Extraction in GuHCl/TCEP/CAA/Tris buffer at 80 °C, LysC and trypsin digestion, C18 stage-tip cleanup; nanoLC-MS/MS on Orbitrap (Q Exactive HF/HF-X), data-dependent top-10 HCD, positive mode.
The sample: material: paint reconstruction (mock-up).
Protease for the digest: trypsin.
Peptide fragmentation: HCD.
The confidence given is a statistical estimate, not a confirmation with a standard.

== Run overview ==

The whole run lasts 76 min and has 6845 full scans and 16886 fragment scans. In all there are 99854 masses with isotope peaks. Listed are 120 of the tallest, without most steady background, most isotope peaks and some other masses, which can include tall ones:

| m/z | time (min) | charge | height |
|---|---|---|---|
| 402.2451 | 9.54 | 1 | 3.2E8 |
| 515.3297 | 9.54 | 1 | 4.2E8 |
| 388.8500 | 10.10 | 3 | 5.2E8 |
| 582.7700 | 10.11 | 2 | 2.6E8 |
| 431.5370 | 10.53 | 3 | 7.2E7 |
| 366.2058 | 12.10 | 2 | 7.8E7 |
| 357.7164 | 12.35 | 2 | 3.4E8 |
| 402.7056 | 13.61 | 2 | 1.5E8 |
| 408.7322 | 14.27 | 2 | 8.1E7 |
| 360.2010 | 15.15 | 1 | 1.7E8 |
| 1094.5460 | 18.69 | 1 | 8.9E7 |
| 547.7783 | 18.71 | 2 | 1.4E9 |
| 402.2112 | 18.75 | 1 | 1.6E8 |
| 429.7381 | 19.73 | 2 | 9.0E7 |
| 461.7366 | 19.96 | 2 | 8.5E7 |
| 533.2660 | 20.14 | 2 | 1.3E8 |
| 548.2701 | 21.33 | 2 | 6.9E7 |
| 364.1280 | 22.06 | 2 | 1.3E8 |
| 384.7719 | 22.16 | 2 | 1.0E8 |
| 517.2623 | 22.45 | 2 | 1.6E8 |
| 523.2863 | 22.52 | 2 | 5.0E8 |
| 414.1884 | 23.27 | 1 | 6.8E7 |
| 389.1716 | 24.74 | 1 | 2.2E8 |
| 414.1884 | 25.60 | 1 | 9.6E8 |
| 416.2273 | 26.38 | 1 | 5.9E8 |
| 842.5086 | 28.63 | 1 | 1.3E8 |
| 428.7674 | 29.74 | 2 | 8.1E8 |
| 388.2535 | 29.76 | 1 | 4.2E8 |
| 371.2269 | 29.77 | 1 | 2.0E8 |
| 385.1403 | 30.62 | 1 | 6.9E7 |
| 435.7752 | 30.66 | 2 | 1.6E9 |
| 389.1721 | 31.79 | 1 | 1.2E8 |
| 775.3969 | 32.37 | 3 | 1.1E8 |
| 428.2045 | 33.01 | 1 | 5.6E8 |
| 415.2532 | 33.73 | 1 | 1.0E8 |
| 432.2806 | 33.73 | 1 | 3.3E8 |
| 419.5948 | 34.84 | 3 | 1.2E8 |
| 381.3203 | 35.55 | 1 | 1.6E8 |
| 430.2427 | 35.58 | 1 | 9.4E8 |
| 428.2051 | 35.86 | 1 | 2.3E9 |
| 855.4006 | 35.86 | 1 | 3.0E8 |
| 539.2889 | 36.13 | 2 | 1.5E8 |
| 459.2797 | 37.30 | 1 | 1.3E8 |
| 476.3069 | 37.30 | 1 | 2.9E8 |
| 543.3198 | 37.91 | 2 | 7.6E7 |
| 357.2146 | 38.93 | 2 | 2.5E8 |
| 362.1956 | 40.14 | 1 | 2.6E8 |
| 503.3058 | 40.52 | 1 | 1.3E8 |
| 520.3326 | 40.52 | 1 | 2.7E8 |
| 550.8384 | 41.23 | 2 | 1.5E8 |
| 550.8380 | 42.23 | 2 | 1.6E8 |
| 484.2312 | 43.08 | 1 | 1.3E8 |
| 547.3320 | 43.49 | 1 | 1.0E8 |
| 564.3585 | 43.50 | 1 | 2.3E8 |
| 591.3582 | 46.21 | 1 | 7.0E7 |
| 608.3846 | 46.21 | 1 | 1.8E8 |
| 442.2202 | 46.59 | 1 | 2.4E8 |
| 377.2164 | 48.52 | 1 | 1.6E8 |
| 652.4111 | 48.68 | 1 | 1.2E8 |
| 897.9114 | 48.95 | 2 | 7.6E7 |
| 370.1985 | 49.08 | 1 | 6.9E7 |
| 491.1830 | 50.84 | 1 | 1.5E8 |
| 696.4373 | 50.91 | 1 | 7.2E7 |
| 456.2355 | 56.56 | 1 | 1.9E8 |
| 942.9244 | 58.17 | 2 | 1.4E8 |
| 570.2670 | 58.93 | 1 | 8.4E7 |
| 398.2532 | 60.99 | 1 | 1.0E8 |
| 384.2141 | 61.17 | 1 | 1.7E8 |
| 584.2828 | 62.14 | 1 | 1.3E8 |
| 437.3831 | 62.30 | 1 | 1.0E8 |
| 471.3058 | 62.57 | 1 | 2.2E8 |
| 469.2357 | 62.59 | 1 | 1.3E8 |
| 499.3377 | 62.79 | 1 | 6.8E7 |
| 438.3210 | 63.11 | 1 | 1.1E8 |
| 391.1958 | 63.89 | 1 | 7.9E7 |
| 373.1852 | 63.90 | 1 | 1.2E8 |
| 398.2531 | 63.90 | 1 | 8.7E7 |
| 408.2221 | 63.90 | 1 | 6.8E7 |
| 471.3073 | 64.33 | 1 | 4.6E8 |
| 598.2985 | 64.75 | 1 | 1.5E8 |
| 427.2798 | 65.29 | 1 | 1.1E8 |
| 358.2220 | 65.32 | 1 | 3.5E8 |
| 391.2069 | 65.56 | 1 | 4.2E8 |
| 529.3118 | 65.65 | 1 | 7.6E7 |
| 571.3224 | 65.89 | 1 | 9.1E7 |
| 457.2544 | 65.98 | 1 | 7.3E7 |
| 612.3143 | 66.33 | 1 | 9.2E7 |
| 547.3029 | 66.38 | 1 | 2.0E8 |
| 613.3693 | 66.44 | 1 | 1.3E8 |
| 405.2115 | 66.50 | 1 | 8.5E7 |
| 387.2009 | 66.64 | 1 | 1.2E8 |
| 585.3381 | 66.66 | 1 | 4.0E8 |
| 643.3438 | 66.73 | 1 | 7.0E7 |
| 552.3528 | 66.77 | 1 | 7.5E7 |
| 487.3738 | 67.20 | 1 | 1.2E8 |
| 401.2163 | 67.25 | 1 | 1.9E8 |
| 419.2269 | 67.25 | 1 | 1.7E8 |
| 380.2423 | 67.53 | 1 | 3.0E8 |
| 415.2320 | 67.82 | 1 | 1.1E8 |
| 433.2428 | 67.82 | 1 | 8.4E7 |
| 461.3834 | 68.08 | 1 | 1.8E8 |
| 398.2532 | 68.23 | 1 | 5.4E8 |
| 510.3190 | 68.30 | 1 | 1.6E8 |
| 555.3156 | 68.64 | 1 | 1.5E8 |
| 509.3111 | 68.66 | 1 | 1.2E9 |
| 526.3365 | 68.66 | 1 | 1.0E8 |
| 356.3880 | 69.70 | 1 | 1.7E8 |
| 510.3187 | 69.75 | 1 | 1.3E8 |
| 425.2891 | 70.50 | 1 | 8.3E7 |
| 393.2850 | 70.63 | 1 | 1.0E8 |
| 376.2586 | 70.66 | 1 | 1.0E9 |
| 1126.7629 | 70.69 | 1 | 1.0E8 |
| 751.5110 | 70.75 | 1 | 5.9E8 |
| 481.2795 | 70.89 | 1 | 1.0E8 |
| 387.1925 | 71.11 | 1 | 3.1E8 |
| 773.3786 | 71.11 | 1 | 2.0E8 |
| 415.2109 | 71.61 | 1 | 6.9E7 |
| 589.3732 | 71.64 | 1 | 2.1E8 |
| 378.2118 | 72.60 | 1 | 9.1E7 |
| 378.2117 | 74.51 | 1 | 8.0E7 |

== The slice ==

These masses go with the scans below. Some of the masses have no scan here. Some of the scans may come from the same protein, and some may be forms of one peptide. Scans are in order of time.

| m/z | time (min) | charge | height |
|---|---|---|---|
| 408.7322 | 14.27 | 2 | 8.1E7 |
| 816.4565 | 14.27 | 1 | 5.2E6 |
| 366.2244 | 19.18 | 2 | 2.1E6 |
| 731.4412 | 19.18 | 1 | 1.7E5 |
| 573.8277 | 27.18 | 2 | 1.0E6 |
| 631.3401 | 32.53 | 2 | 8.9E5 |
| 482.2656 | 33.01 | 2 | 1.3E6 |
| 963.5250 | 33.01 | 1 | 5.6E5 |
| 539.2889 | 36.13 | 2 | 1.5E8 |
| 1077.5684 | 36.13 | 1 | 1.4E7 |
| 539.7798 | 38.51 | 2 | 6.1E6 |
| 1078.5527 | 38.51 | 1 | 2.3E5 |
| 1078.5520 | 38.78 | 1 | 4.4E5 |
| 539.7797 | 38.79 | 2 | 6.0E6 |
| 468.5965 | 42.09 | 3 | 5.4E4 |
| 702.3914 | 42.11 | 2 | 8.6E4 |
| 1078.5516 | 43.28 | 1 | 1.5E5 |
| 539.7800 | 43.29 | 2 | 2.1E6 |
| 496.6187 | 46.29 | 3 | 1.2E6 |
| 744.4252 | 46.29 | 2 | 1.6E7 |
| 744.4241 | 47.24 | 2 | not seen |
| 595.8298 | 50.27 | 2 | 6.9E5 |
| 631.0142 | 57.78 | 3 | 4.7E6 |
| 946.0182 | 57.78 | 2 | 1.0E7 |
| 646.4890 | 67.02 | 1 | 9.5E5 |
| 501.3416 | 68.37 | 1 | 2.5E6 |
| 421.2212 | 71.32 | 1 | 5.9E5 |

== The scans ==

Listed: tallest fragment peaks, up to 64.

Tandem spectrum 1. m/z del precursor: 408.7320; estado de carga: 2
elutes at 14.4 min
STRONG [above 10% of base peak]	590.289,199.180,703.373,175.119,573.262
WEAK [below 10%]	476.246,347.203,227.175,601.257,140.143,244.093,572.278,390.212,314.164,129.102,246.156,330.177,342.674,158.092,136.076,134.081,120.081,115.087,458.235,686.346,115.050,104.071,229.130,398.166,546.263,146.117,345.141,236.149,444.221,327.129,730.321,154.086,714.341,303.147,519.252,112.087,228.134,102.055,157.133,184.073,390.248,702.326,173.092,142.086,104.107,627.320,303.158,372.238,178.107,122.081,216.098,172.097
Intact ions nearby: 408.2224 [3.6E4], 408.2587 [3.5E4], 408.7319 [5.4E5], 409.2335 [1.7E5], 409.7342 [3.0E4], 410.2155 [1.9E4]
Marked peaks:
590.289  y5
199.180  a2
703.373  y6
175.119  y1
573.262  y5-NH3
476.246  y4
347.203  y3
227.175  b2
244.093  internal-NE
572.278  y5-H2O
246.156  y2
330.177  y3-NH3
158.092  y1-NH3
458.235  y4-H2O
686.346  y6-NH3
229.130  y2-NH3
345.141  internal-NET
327.129  internal-NET-H2O
112.087  immonium R-NH3
228.134  internal-IN
102.055  immonium E
173.092  internal-TA
216.098  internal-NE-CO
First choice: LINETAR
Assignment confidence: 99%
Protein: Apovitellenin-1 (P02659, Gallus gallus)

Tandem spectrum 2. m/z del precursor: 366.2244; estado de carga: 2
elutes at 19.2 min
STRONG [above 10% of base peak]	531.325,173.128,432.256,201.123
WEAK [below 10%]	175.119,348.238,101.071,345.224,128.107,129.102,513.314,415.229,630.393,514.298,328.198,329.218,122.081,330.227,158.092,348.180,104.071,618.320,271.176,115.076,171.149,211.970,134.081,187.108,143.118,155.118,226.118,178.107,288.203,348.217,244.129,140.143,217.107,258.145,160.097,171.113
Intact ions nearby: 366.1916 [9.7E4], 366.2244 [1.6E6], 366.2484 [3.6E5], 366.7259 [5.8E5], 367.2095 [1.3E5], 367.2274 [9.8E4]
Marked peaks:
531.325  y5
173.128  a2
432.256  y4
201.123  b2
175.119  y1
345.224  y3
513.314  y5-H2O
415.229  y4-NH3
630.393  y6
514.298  y5-NH3
328.198  y3-NH3
158.092  y1-NH3
271.176  y2-NH3
187.108  internal-VS
143.118  internal-GI-CO
226.118  internal-VSG-H2O
288.203  y2
244.129  internal-VSG
258.145  internal-SGI
171.113  internal-GI
First choice: TVVSGIR
Assignment confidence: 99%
Protein: Apovitellenin-1 (P02659, Gallus gallus)

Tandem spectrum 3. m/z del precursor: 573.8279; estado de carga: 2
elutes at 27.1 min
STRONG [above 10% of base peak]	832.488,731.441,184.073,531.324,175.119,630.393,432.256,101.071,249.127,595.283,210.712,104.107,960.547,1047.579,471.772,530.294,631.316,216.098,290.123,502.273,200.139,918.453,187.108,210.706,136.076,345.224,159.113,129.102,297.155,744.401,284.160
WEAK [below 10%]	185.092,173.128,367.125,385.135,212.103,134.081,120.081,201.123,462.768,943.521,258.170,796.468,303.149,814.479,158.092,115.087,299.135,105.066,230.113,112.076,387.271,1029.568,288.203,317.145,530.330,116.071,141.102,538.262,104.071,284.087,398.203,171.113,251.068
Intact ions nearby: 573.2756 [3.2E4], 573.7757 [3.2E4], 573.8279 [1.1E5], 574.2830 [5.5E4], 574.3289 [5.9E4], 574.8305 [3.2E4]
Against scan 2, the neutral mass is about 415.21 Da heavier. The peaks in common include that scan's y1, y2, y3, y4, y5 and y6.
Marked peaks:
832.488  y8
731.441  y7
531.324  y5
175.119  y1
630.393  y6
432.256  y4
101.071  immonium Q
960.547  y9
1047.579  y10
471.772  y9-H2O²⁺
216.098  internal-SQ
187.108  b2
345.224  y3
159.113  a2
297.155  b3-H2O
173.128  internal-TV-CO
212.103  internal-QT-H2O
201.123  internal-TV
943.521  y9-NH3
814.479  y8-H2O
158.092  y1-NH3
299.135  internal-SQT-H2O
230.113  internal-QT
1029.568  y10-H2O
288.203  y2
317.145  internal-SQT
398.203  b4-H2O
171.113  internal-GI
First choice: VSQTTVVSGIR
Assignment confidence: 99%
Protein: Apovitellenin-1 (P02659, Gallus gallus)

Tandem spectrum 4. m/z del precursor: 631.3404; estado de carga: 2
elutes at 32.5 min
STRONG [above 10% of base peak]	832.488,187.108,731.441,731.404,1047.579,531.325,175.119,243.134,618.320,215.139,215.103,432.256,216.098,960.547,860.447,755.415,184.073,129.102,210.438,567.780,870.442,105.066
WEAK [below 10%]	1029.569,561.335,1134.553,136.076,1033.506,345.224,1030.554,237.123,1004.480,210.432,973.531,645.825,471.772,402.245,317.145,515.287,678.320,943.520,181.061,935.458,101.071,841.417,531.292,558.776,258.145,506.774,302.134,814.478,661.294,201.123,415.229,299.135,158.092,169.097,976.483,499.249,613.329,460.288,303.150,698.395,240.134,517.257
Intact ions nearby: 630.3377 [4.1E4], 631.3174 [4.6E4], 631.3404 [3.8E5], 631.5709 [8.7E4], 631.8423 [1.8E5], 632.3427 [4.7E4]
Against scan 3, the neutral mass is about 115.03 Da heavier. Shared peaks include that scan's y1, y3, y4, y5, y7, y8, y9 and y10. Shifted by that mass: scan 3's b2 to 302.134 (b3 here).
Marked peaks:
832.488  y8
187.108  a2
731.441  y7
1047.579  y10
531.325  y5
175.119  y1
215.103  b2
432.256  y4
216.098  internal-SQ
960.547  y9
1029.569  y10-H2O
345.224  y3
1030.554  y10-NH3
471.772  y9-H2O²⁺
317.145  internal-SQT
515.287  y10-H2O²⁺
943.520  y9-NH3
101.071  immonium Q
258.145  internal-SGI
302.134  b3
814.478  y8-H2O
201.123  internal-TV
415.229  y4-NH3
299.135  internal-SQT-H2O
158.092  y1-NH3
240.134  internal-SGI-H2O
First choice: DVSQTTVVSGIR
Assignment confidence: 99%
Protein: Apovitellenin-1 (P02659, Gallus gallus)

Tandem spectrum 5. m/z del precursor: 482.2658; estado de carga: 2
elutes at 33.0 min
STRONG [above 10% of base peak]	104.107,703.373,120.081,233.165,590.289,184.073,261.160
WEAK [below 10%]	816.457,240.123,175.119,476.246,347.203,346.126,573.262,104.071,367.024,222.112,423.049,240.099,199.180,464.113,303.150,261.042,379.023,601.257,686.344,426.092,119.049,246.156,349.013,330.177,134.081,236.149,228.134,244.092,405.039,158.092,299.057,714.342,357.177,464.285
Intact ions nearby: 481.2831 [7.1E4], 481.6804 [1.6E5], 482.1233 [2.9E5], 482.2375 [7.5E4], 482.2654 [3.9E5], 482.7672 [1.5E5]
Compared with scan 1, the neutral mass is about 147.07 Da heavier. The peaks in common include scan 1's y1, y2, y3, y4, y5 and y6.
Marked peaks:
703.373  y6
120.081  immonium F
233.165  a2
590.289  y5
261.160  b2
816.457  y7
175.119  y1
476.246  y4
347.203  y3
573.262  y5-NH3
686.344  y6-NH3
246.156  y2
330.177  y3-NH3
228.134  internal-IN
244.092  internal-NE
158.092  y1-NH3
357.177  internal-INE
First choice: FLINETAR
Assignment confidence: 99%
Protein: Apovitellenin-1 (P02659, Gallus gallus)

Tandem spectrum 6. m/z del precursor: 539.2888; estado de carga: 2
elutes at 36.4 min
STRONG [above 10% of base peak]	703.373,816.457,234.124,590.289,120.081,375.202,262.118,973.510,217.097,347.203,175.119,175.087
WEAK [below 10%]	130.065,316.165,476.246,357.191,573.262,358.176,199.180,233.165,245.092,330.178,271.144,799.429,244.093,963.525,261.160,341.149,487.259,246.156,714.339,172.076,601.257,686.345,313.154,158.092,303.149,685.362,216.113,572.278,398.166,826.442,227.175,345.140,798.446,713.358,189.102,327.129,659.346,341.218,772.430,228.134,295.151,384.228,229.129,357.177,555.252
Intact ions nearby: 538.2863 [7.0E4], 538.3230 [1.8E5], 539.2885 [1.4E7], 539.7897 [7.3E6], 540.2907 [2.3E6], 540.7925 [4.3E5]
Relative to scan 5, this peptide measures about 114.05 Da heavier. The peaks in common include that scan's y1, y2, y3, y4, y5, y6 and y7. Moved by the same mass: that scan's b2 to 375.202 (b3 here).
Marked peaks:
703.373  y6
816.457  y7
234.124  a2
590.289  y5
120.081  immonium F
375.202  b3
262.118  b2
347.203  y3
175.119  y1
476.246  y4
357.191  b3-H2O
573.262  y5-NH3
358.176  b3-NH3
199.180  internal-LI-CO
233.165  internal-FL-CO
245.092  b2-NH3
330.178  y3-NH3
799.429  y7-NH3
244.093  internal-NE
963.525  y8
261.160  internal-FL
246.156  y2
714.339  b6-NH3
686.345  y6-NH3
158.092  y1-NH3
685.362  y6-H2O
572.278  y5-H2O
227.175  internal-LI
345.140  internal-NET
798.446  y7-H2O
713.358  b6-H2O
327.129  internal-NET-H2O
341.218  internal-LIN
228.134  internal-IN
229.129  y2-NH3
357.177  internal-INE
First choice: NFLINETAR
Assignment confidence: 99%
Protein: Apovitellenin-1 (P02659, Gallus gallus)

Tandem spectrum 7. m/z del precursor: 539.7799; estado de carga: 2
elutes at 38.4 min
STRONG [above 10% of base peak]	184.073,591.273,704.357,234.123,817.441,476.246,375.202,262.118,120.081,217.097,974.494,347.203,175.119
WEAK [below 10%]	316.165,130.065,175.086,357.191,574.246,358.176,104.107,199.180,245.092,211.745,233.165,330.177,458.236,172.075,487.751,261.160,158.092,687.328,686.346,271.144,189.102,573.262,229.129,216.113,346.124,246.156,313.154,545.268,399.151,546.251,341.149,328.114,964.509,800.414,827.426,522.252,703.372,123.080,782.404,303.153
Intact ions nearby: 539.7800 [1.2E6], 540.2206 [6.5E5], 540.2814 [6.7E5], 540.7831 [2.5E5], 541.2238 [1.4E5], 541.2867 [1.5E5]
Against scan 6, this peptide measures about 0.98 Da heavier. Shared peaks include scan 6's b2, b3, y1, y2, y3 and y4. Shifted by that mass: scan 6's y5 to 591.273, y6 to 704.357, y7 to 817.441, y8 to 964.509.
Marked peaks:
591.273  y5
704.357  y6
234.123  a2
817.441  y7
476.246  y4
375.202  b3
262.118  b2
120.081  immonium F
347.203  y3
175.119  y1
357.191  b3-H2O
574.246  y5-NH3
358.176  b3-NH3
245.092  b2-NH3
233.165  internal-FL-CO
330.177  y3-NH3
458.236  y4-H2O
261.160  internal-FL
158.092  y1-NH3
687.328  y6-NH3
686.346  y6-H2O
573.262  y5-H2O
229.129  y2-NH3
346.124  internal-N(deam)ET
246.156  y2
328.114  internal-N(deam)ET-H2O
964.509  y8
800.414  y7-NH3
First choice: NFLIN(deam)ETAR
Assignment confidence: 99%
Protein: Apovitellenin-1 (P02659, Gallus gallus)

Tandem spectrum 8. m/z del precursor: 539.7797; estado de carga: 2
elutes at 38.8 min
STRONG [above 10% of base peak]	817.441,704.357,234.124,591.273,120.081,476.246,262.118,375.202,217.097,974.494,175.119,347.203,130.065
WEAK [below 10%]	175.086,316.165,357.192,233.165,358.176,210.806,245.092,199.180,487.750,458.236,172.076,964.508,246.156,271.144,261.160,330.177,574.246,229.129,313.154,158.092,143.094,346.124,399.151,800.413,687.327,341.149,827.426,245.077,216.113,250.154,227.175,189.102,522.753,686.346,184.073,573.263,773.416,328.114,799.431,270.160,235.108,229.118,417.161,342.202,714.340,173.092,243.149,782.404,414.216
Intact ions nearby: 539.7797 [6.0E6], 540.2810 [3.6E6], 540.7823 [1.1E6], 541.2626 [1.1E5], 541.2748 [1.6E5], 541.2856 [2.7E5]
The same precursor as scan 7 and at about the same time. Shared peaks include scan 7's y1, y2, y3, y4, y5, y6, y7 and y8.
Marked peaks:
817.441  y7
704.357  y6
234.124  a2
591.273  y5
120.081  immonium F
476.246  y4
262.118  b2
375.202  b3
175.119  y1
347.203  y3
357.192  b3-H2O
233.165  internal-FL-CO
358.176  b3-NH3
245.092  b2-NH3
199.180  internal-LI-CO
458.236  y4-H2O
964.508  y8
246.156  y2
261.160  internal-FL
330.177  y3-NH3
574.246  y5-NH3
229.129  y2-NH3
158.092  y1-NH3
346.124  internal-N(deam)ET
800.413  y7-NH3
687.327  y6-NH3
245.077  internal-N(deam)E
227.175  internal-LI
686.346  y6-H2O
573.263  y5-H2O
328.114  internal-N(deam)ET-H2O
799.431  y7-H2O
229.118  internal-IN(deam)
417.161  internal-N(deam)ETA
342.202  internal-LIN(deam)
714.340  b6-H2O
173.092  internal-TA
First choice: NFLIN(deam)ETAR
Assignment confidence: 99%
Protein: Apovitellenin-1 (P02659, Gallus gallus)

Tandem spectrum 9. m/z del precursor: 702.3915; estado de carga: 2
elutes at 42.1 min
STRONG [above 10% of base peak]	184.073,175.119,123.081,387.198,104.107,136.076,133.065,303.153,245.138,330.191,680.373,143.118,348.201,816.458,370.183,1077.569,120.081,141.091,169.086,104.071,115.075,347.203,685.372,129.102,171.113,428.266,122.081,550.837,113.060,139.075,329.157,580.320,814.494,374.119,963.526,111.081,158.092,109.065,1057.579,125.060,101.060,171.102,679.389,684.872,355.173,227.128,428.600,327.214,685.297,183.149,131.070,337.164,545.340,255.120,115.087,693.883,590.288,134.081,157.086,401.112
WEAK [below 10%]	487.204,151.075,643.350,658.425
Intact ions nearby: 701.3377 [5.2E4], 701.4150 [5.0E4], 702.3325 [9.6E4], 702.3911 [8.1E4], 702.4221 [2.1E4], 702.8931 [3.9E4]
Compared with scan 6, the neutral mass is about 326.21 Da heavier. The peaks in common include scan 6's y1, y3, y5, y7 and y8.
Marked peaks:
175.119  y1
143.118  a2
816.458  y7
1077.569  y9
120.081  immonium F
347.203  y3
171.113  b2
814.494  b7
963.526  y8
158.092  y1-NH3
1057.579  b9
327.214  b3
693.883  precursor-NH3²⁺
590.288  y5
First choice: GIRNFLINETAR
Assignment confidence: 99%
Protein: Apovitellenin-1 (P02659, Gallus gallus)

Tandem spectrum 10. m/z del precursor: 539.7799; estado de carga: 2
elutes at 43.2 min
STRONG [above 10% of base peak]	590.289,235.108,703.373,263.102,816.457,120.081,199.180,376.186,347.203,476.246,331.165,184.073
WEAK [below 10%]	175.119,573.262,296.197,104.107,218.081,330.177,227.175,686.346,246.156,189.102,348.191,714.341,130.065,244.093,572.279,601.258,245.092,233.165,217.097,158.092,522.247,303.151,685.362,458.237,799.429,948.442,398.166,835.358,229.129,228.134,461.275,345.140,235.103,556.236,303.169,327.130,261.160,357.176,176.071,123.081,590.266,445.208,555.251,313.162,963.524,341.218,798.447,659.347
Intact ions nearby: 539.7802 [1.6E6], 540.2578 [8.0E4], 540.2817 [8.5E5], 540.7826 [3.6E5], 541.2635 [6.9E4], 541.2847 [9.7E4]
Same precursor as scan 7, but 5 min later. A modification may sit on another residue here, which would move the fragments between the two sites. Shared peaks include scan 7's y1, y2, y3 and y4.
Marked peaks:
590.289  y5
235.108  a2
703.373  y6
263.102  b2
816.457  y7
120.081  immonium F
199.180  internal-LI-CO
376.186  b3
347.203  y3
476.246  y4
175.119  y1
573.262  y5-NH3
330.177  y3-NH3
227.175  internal-LI
686.346  y6-NH3
246.156  y2
348.191  a3
714.341  b6-H2O
244.093  internal-NE
572.279  y5-H2O
245.092  b2-H2O
233.165  internal-FL-CO
158.092  y1-NH3
685.362  y6-H2O
458.237  y4-H2O
799.429  y7-NH3
229.129  y2-NH3
228.134  internal-IN
345.140  internal-NET
327.130  internal-NET-H2O
261.160  internal-FL
357.176  internal-INE
963.524  y8
341.218  internal-LIN
798.447  y7-H2O
First choice: N(deam)FLINETAR
Assignment confidence: 99%
Protein: Apovitellenin-1 (P02659, Gallus gallus)

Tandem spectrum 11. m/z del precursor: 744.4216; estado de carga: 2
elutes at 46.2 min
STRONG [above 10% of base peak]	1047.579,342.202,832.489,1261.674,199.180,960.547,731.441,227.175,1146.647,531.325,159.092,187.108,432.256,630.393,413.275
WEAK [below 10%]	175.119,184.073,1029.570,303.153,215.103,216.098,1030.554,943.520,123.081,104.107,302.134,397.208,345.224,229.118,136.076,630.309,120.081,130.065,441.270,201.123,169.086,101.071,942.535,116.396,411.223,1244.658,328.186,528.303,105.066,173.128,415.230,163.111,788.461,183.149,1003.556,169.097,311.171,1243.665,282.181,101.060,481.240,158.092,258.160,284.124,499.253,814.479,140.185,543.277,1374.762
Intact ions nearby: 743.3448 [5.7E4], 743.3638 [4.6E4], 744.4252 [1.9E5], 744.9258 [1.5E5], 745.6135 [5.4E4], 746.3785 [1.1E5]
Relative to scan 4, this peptide measures about 226.16 Da heavier. The peaks in common include scan 4's y1, y3, y4, y5, y7, y8, y9 and y10. Shifted by that mass: scan 4's b2 to 441.270 (b4 here), b3 to 528.303 (b5 here).
Marked peaks:
1047.579  y10
342.202  b3
832.489  y8
1261.674  y12
199.180  a2
960.547  y9
731.441  y7
227.175  b2
1146.647  y11
531.325  y5
187.108  internal-VS
432.256  y4
630.393  y6
413.275  a4
175.119  y1
1029.570  y10-H2O
215.103  internal-DV
216.098  internal-SQ
1030.554  y10-NH3
943.520  y9-NH3
302.134  internal-DVS
345.224  y3
229.118  internal-LD
441.270  b4
201.123  internal-TV
101.071  immonium Q
942.535  y9-H2O
1244.658  y12-NH3
328.186  internal-LDV
528.303  b5
173.128  internal-TV-CO
415.230  y4-NH3
169.097  internal-VS-H2O
1243.665  y12-H2O
158.092  y1-NH3
284.124  internal-DVS-H2O
814.479  y8-H2O
1374.762  y13
First choice: LLDVSQTTVVSGIR
Assignment confidence: 99%
Protein: Apovitellenin-1 (P02659, Gallus gallus)

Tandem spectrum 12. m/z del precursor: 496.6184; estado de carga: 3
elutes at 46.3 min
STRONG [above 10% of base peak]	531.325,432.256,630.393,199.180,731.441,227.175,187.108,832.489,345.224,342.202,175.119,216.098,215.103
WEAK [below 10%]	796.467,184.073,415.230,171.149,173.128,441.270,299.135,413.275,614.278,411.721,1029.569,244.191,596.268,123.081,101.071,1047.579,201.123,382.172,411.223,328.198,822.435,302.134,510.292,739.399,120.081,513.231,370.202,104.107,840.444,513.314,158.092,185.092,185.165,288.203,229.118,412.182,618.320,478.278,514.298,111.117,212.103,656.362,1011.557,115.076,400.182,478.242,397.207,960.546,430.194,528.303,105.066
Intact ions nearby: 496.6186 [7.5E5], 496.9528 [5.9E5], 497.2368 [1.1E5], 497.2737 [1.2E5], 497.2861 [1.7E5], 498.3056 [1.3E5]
The same neutral mass as scan 11, at another charge and at about the same time. Shared peaks include that scan's y3, y4, y5, y6, y7, y8, y9 and y10.
Marked peaks:
531.325  y5
432.256  y4
630.393  y6
199.180  a2
731.441  y7
227.175  b2
187.108  internal-VS
832.489  y8
345.224  y3
342.202  b3
175.119  y1
216.098  internal-SQ
215.103  internal-DV
415.230  y4-NH3
173.128  internal-TV-CO
441.270  b4
413.275  a4
1029.569  y10-H2O
101.071  immonium Q
1047.579  y10
201.123  internal-TV
328.198  y3-NH3
302.134  internal-DVS
510.292  b5-H2O
739.399  b7-H2O
840.444  b8-H2O
513.314  y5-H2O
158.092  y1-NH3
288.203  y2
229.118  internal-LD
514.298  y5-NH3
656.362  b6
960.546  y9
430.194  internal-DVSQ
528.303  b5
First choice: LLDVSQTTVVSGIR
Assignment confidence: 99%
Protein: Apovitellenin-1 (P02659, Gallus gallus)

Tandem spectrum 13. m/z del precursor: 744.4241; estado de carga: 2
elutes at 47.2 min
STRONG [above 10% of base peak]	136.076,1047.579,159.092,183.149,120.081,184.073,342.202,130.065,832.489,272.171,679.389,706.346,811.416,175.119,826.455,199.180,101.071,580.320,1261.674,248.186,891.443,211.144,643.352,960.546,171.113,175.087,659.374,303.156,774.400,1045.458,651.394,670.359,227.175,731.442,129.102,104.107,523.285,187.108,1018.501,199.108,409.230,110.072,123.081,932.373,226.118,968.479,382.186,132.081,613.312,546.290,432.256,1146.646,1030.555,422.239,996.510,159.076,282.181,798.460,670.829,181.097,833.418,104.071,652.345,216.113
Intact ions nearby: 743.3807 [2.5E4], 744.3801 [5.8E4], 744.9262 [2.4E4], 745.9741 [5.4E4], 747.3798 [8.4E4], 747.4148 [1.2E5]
The same neutral mass as scan 12, at another charge. The peaks in common include that scan's b2, b3, y1, y4, y7, y8, y9 and y10.
Marked peaks:
1047.579  y10
342.202  b3
832.489  y8
175.119  y1
199.180  a2
101.071  immonium Q
1261.674  y12
960.546  y9
227.175  b2
731.442  y7
432.256  y4
1146.646  y11
1030.555  y10-NH3
First choice: LLDVSQTTVVSGIR
Assignment confidence: 99%
Protein: Apovitellenin-1 (P02659, Gallus gallus)

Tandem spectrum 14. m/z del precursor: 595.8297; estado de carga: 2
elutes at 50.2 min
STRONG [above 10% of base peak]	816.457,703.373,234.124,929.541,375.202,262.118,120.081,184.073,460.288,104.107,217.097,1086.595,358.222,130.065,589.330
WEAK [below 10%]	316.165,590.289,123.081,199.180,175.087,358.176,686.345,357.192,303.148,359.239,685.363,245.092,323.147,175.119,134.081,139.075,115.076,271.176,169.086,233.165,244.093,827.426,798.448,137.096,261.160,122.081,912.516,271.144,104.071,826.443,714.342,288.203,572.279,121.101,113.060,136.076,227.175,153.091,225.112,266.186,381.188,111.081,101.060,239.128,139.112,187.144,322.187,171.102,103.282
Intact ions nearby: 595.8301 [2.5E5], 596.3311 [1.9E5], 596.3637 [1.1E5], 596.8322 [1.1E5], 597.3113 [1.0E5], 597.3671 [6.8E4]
Relative to scan 6, this peptide measures about 113.08 Da heavier. Shared peaks include that scan's b2 and b3. Shifted by that mass: that scan's y1 to 288.203 (y2 here), y2 to 359.239 (y3 here), y3 to 460.288 (y4 here), y4 to 589.330 (y5 here), y5 to 703.373 (y6 here).
Marked peaks:
816.457  y7
703.373  y6
234.124  a2
929.541  y8
375.202  b3
262.118  b2
120.081  immonium F
460.288  y4
589.330  y5
199.180  internal-LI-CO
358.176  b3-NH3
686.345  y6-NH3
357.192  b3-H2O
359.239  y3
685.363  y6-H2O
245.092  b2-NH3
271.176  y2-NH3
233.165  internal-FL-CO
244.093  internal-NE
798.448  y7-H2O
261.160  internal-FL
912.516  y8-NH3
714.342  b6-NH3
288.203  y2
227.175  internal-LI
First choice: NFLINETARL
Assignment confidence: 99%
Protein: Apovitellenin-1 (P02659, Gallus gallus)

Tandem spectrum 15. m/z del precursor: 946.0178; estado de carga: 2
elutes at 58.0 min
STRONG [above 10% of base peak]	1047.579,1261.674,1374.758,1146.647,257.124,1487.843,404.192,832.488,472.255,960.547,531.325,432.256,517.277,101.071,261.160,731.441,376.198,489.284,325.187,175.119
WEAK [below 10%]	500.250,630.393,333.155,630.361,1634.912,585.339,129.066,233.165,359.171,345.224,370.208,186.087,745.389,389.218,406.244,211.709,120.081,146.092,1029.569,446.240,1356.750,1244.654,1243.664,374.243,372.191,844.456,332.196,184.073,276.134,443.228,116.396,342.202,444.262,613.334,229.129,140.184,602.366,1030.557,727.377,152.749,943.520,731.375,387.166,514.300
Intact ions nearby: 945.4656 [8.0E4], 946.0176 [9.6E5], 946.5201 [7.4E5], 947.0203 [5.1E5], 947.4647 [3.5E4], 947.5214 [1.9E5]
Compared with scan 13, the neutral mass is about 403.19 Da heavier. Shared peaks include scan 13's y1, y4, y7, y8, y9, y10, y11 and y12. Shifted by that mass: that scan's b2 to 630.361 (b6 here), b3 to 745.389 (b7 here).
Marked peaks:
1047.579  y10
1261.674  y12
1374.758  y13
1146.647  y11
257.124  b3
1487.843  y14
404.192  b4
832.488  y8
960.547  y9
531.325  y5
432.256  y4
517.277  b5
101.071  a2
261.160  internal-FL
731.441  y7
376.198  a4
489.284  a5
175.119  y1
500.250  b5-NH3
630.393  y6
333.155  internal-GQF
630.361  b6
1634.912  y15
129.066  b2
233.165  internal-FL-CO
345.224  y3
186.087  internal-GQ
745.389  b7
389.218  internal-QFL
120.081  immonium F
1029.569  y10-H2O
446.240  internal-GQFL
1356.750  y13-H2O
1244.654  y12-NH3
1243.664  y12-H2O
374.243  internal-FLL
844.456  b8
276.134  internal-QF
342.202  internal-LLD
613.334  b6-NH3
229.129  a3
602.366  a6
1030.557  y10-NH3
727.377  b7-H2O
943.520  y9-NH3
387.166  b4-NH3
514.300  y5-NH3
First choice: AGQFLLDVSQTTVVSGIR
Assignment confidence: 99%
Protein: Apovitellenin-1 (P02659, Gallus gallus)

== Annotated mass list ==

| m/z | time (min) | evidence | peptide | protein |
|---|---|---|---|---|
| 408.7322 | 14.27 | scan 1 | LINETAR | Apovitellenin-1 (P02659) |
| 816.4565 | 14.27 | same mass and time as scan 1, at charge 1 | LINETAR | Apovitellenin-1 (P02659) |
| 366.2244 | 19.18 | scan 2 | TVVSGIR | Apovitellenin-1 (P02659) |
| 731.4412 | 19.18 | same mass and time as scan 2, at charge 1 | TVVSGIR | Apovitellenin-1 (P02659) |
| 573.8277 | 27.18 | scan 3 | VSQTTVVSGIR | Apovitellenin-1 (P02659) |
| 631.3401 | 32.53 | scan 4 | DVSQTTVVSGIR | Apovitellenin-1 (P02659) |
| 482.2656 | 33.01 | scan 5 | FLINETAR | Apovitellenin-1 (P02659) |
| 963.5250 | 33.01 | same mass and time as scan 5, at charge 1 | FLINETAR | Apovitellenin-1 (P02659) |
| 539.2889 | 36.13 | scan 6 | NFLINETAR | Apovitellenin-1 (P02659) |
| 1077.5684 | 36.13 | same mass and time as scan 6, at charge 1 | NFLINETAR | Apovitellenin-1 (P02659) |
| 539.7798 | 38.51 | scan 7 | NFLIN(deam)ETAR | Apovitellenin-1 (P02659) |
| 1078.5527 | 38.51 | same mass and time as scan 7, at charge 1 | NFLIN(deam)ETAR | Apovitellenin-1 (P02659) |
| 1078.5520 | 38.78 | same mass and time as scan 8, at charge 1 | NFLIN(deam)ETAR | Apovitellenin-1 (P02659) |
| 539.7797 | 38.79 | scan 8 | NFLIN(deam)ETAR | Apovitellenin-1 (P02659) |
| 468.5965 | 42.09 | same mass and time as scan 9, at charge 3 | GIRNFLINETAR | Apovitellenin-1 (P02659) |
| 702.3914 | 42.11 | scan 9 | GIRNFLINETAR | Apovitellenin-1 (P02659) |
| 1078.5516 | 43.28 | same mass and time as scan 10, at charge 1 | N(deam)FLINETAR | Apovitellenin-1 (P02659) |
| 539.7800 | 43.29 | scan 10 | N(deam)FLINETAR | Apovitellenin-1 (P02659) |
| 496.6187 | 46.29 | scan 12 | LLDVSQTTVVSGIR | Apovitellenin-1 (P02659) |
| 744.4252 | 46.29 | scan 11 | LLDVSQTTVVSGIR | Apovitellenin-1 (P02659) |
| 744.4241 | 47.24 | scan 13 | LLDVSQTTVVSGIR | Apovitellenin-1 (P02659) |
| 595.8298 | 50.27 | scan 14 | NFLINETARL | Apovitellenin-1 (P02659) |
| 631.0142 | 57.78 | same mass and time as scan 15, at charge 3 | AGQFLLDVSQTTVVSGIR | Apovitellenin-1 (P02659) |
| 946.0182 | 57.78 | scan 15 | AGQFLLDVSQTTVVSGIR | Apovitellenin-1 (P02659) |
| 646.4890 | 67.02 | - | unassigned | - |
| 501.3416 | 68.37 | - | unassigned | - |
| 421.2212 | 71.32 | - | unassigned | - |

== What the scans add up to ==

- Scans 1, 2, 3, 4, 5, 6, 7, 8, 9, 10, 11, 12, 13, 14 and 15: 10 peptides of Apovitellenin-1 (P02659, Gallus gallus). These scans cover residues 57-84 of its 106 residues.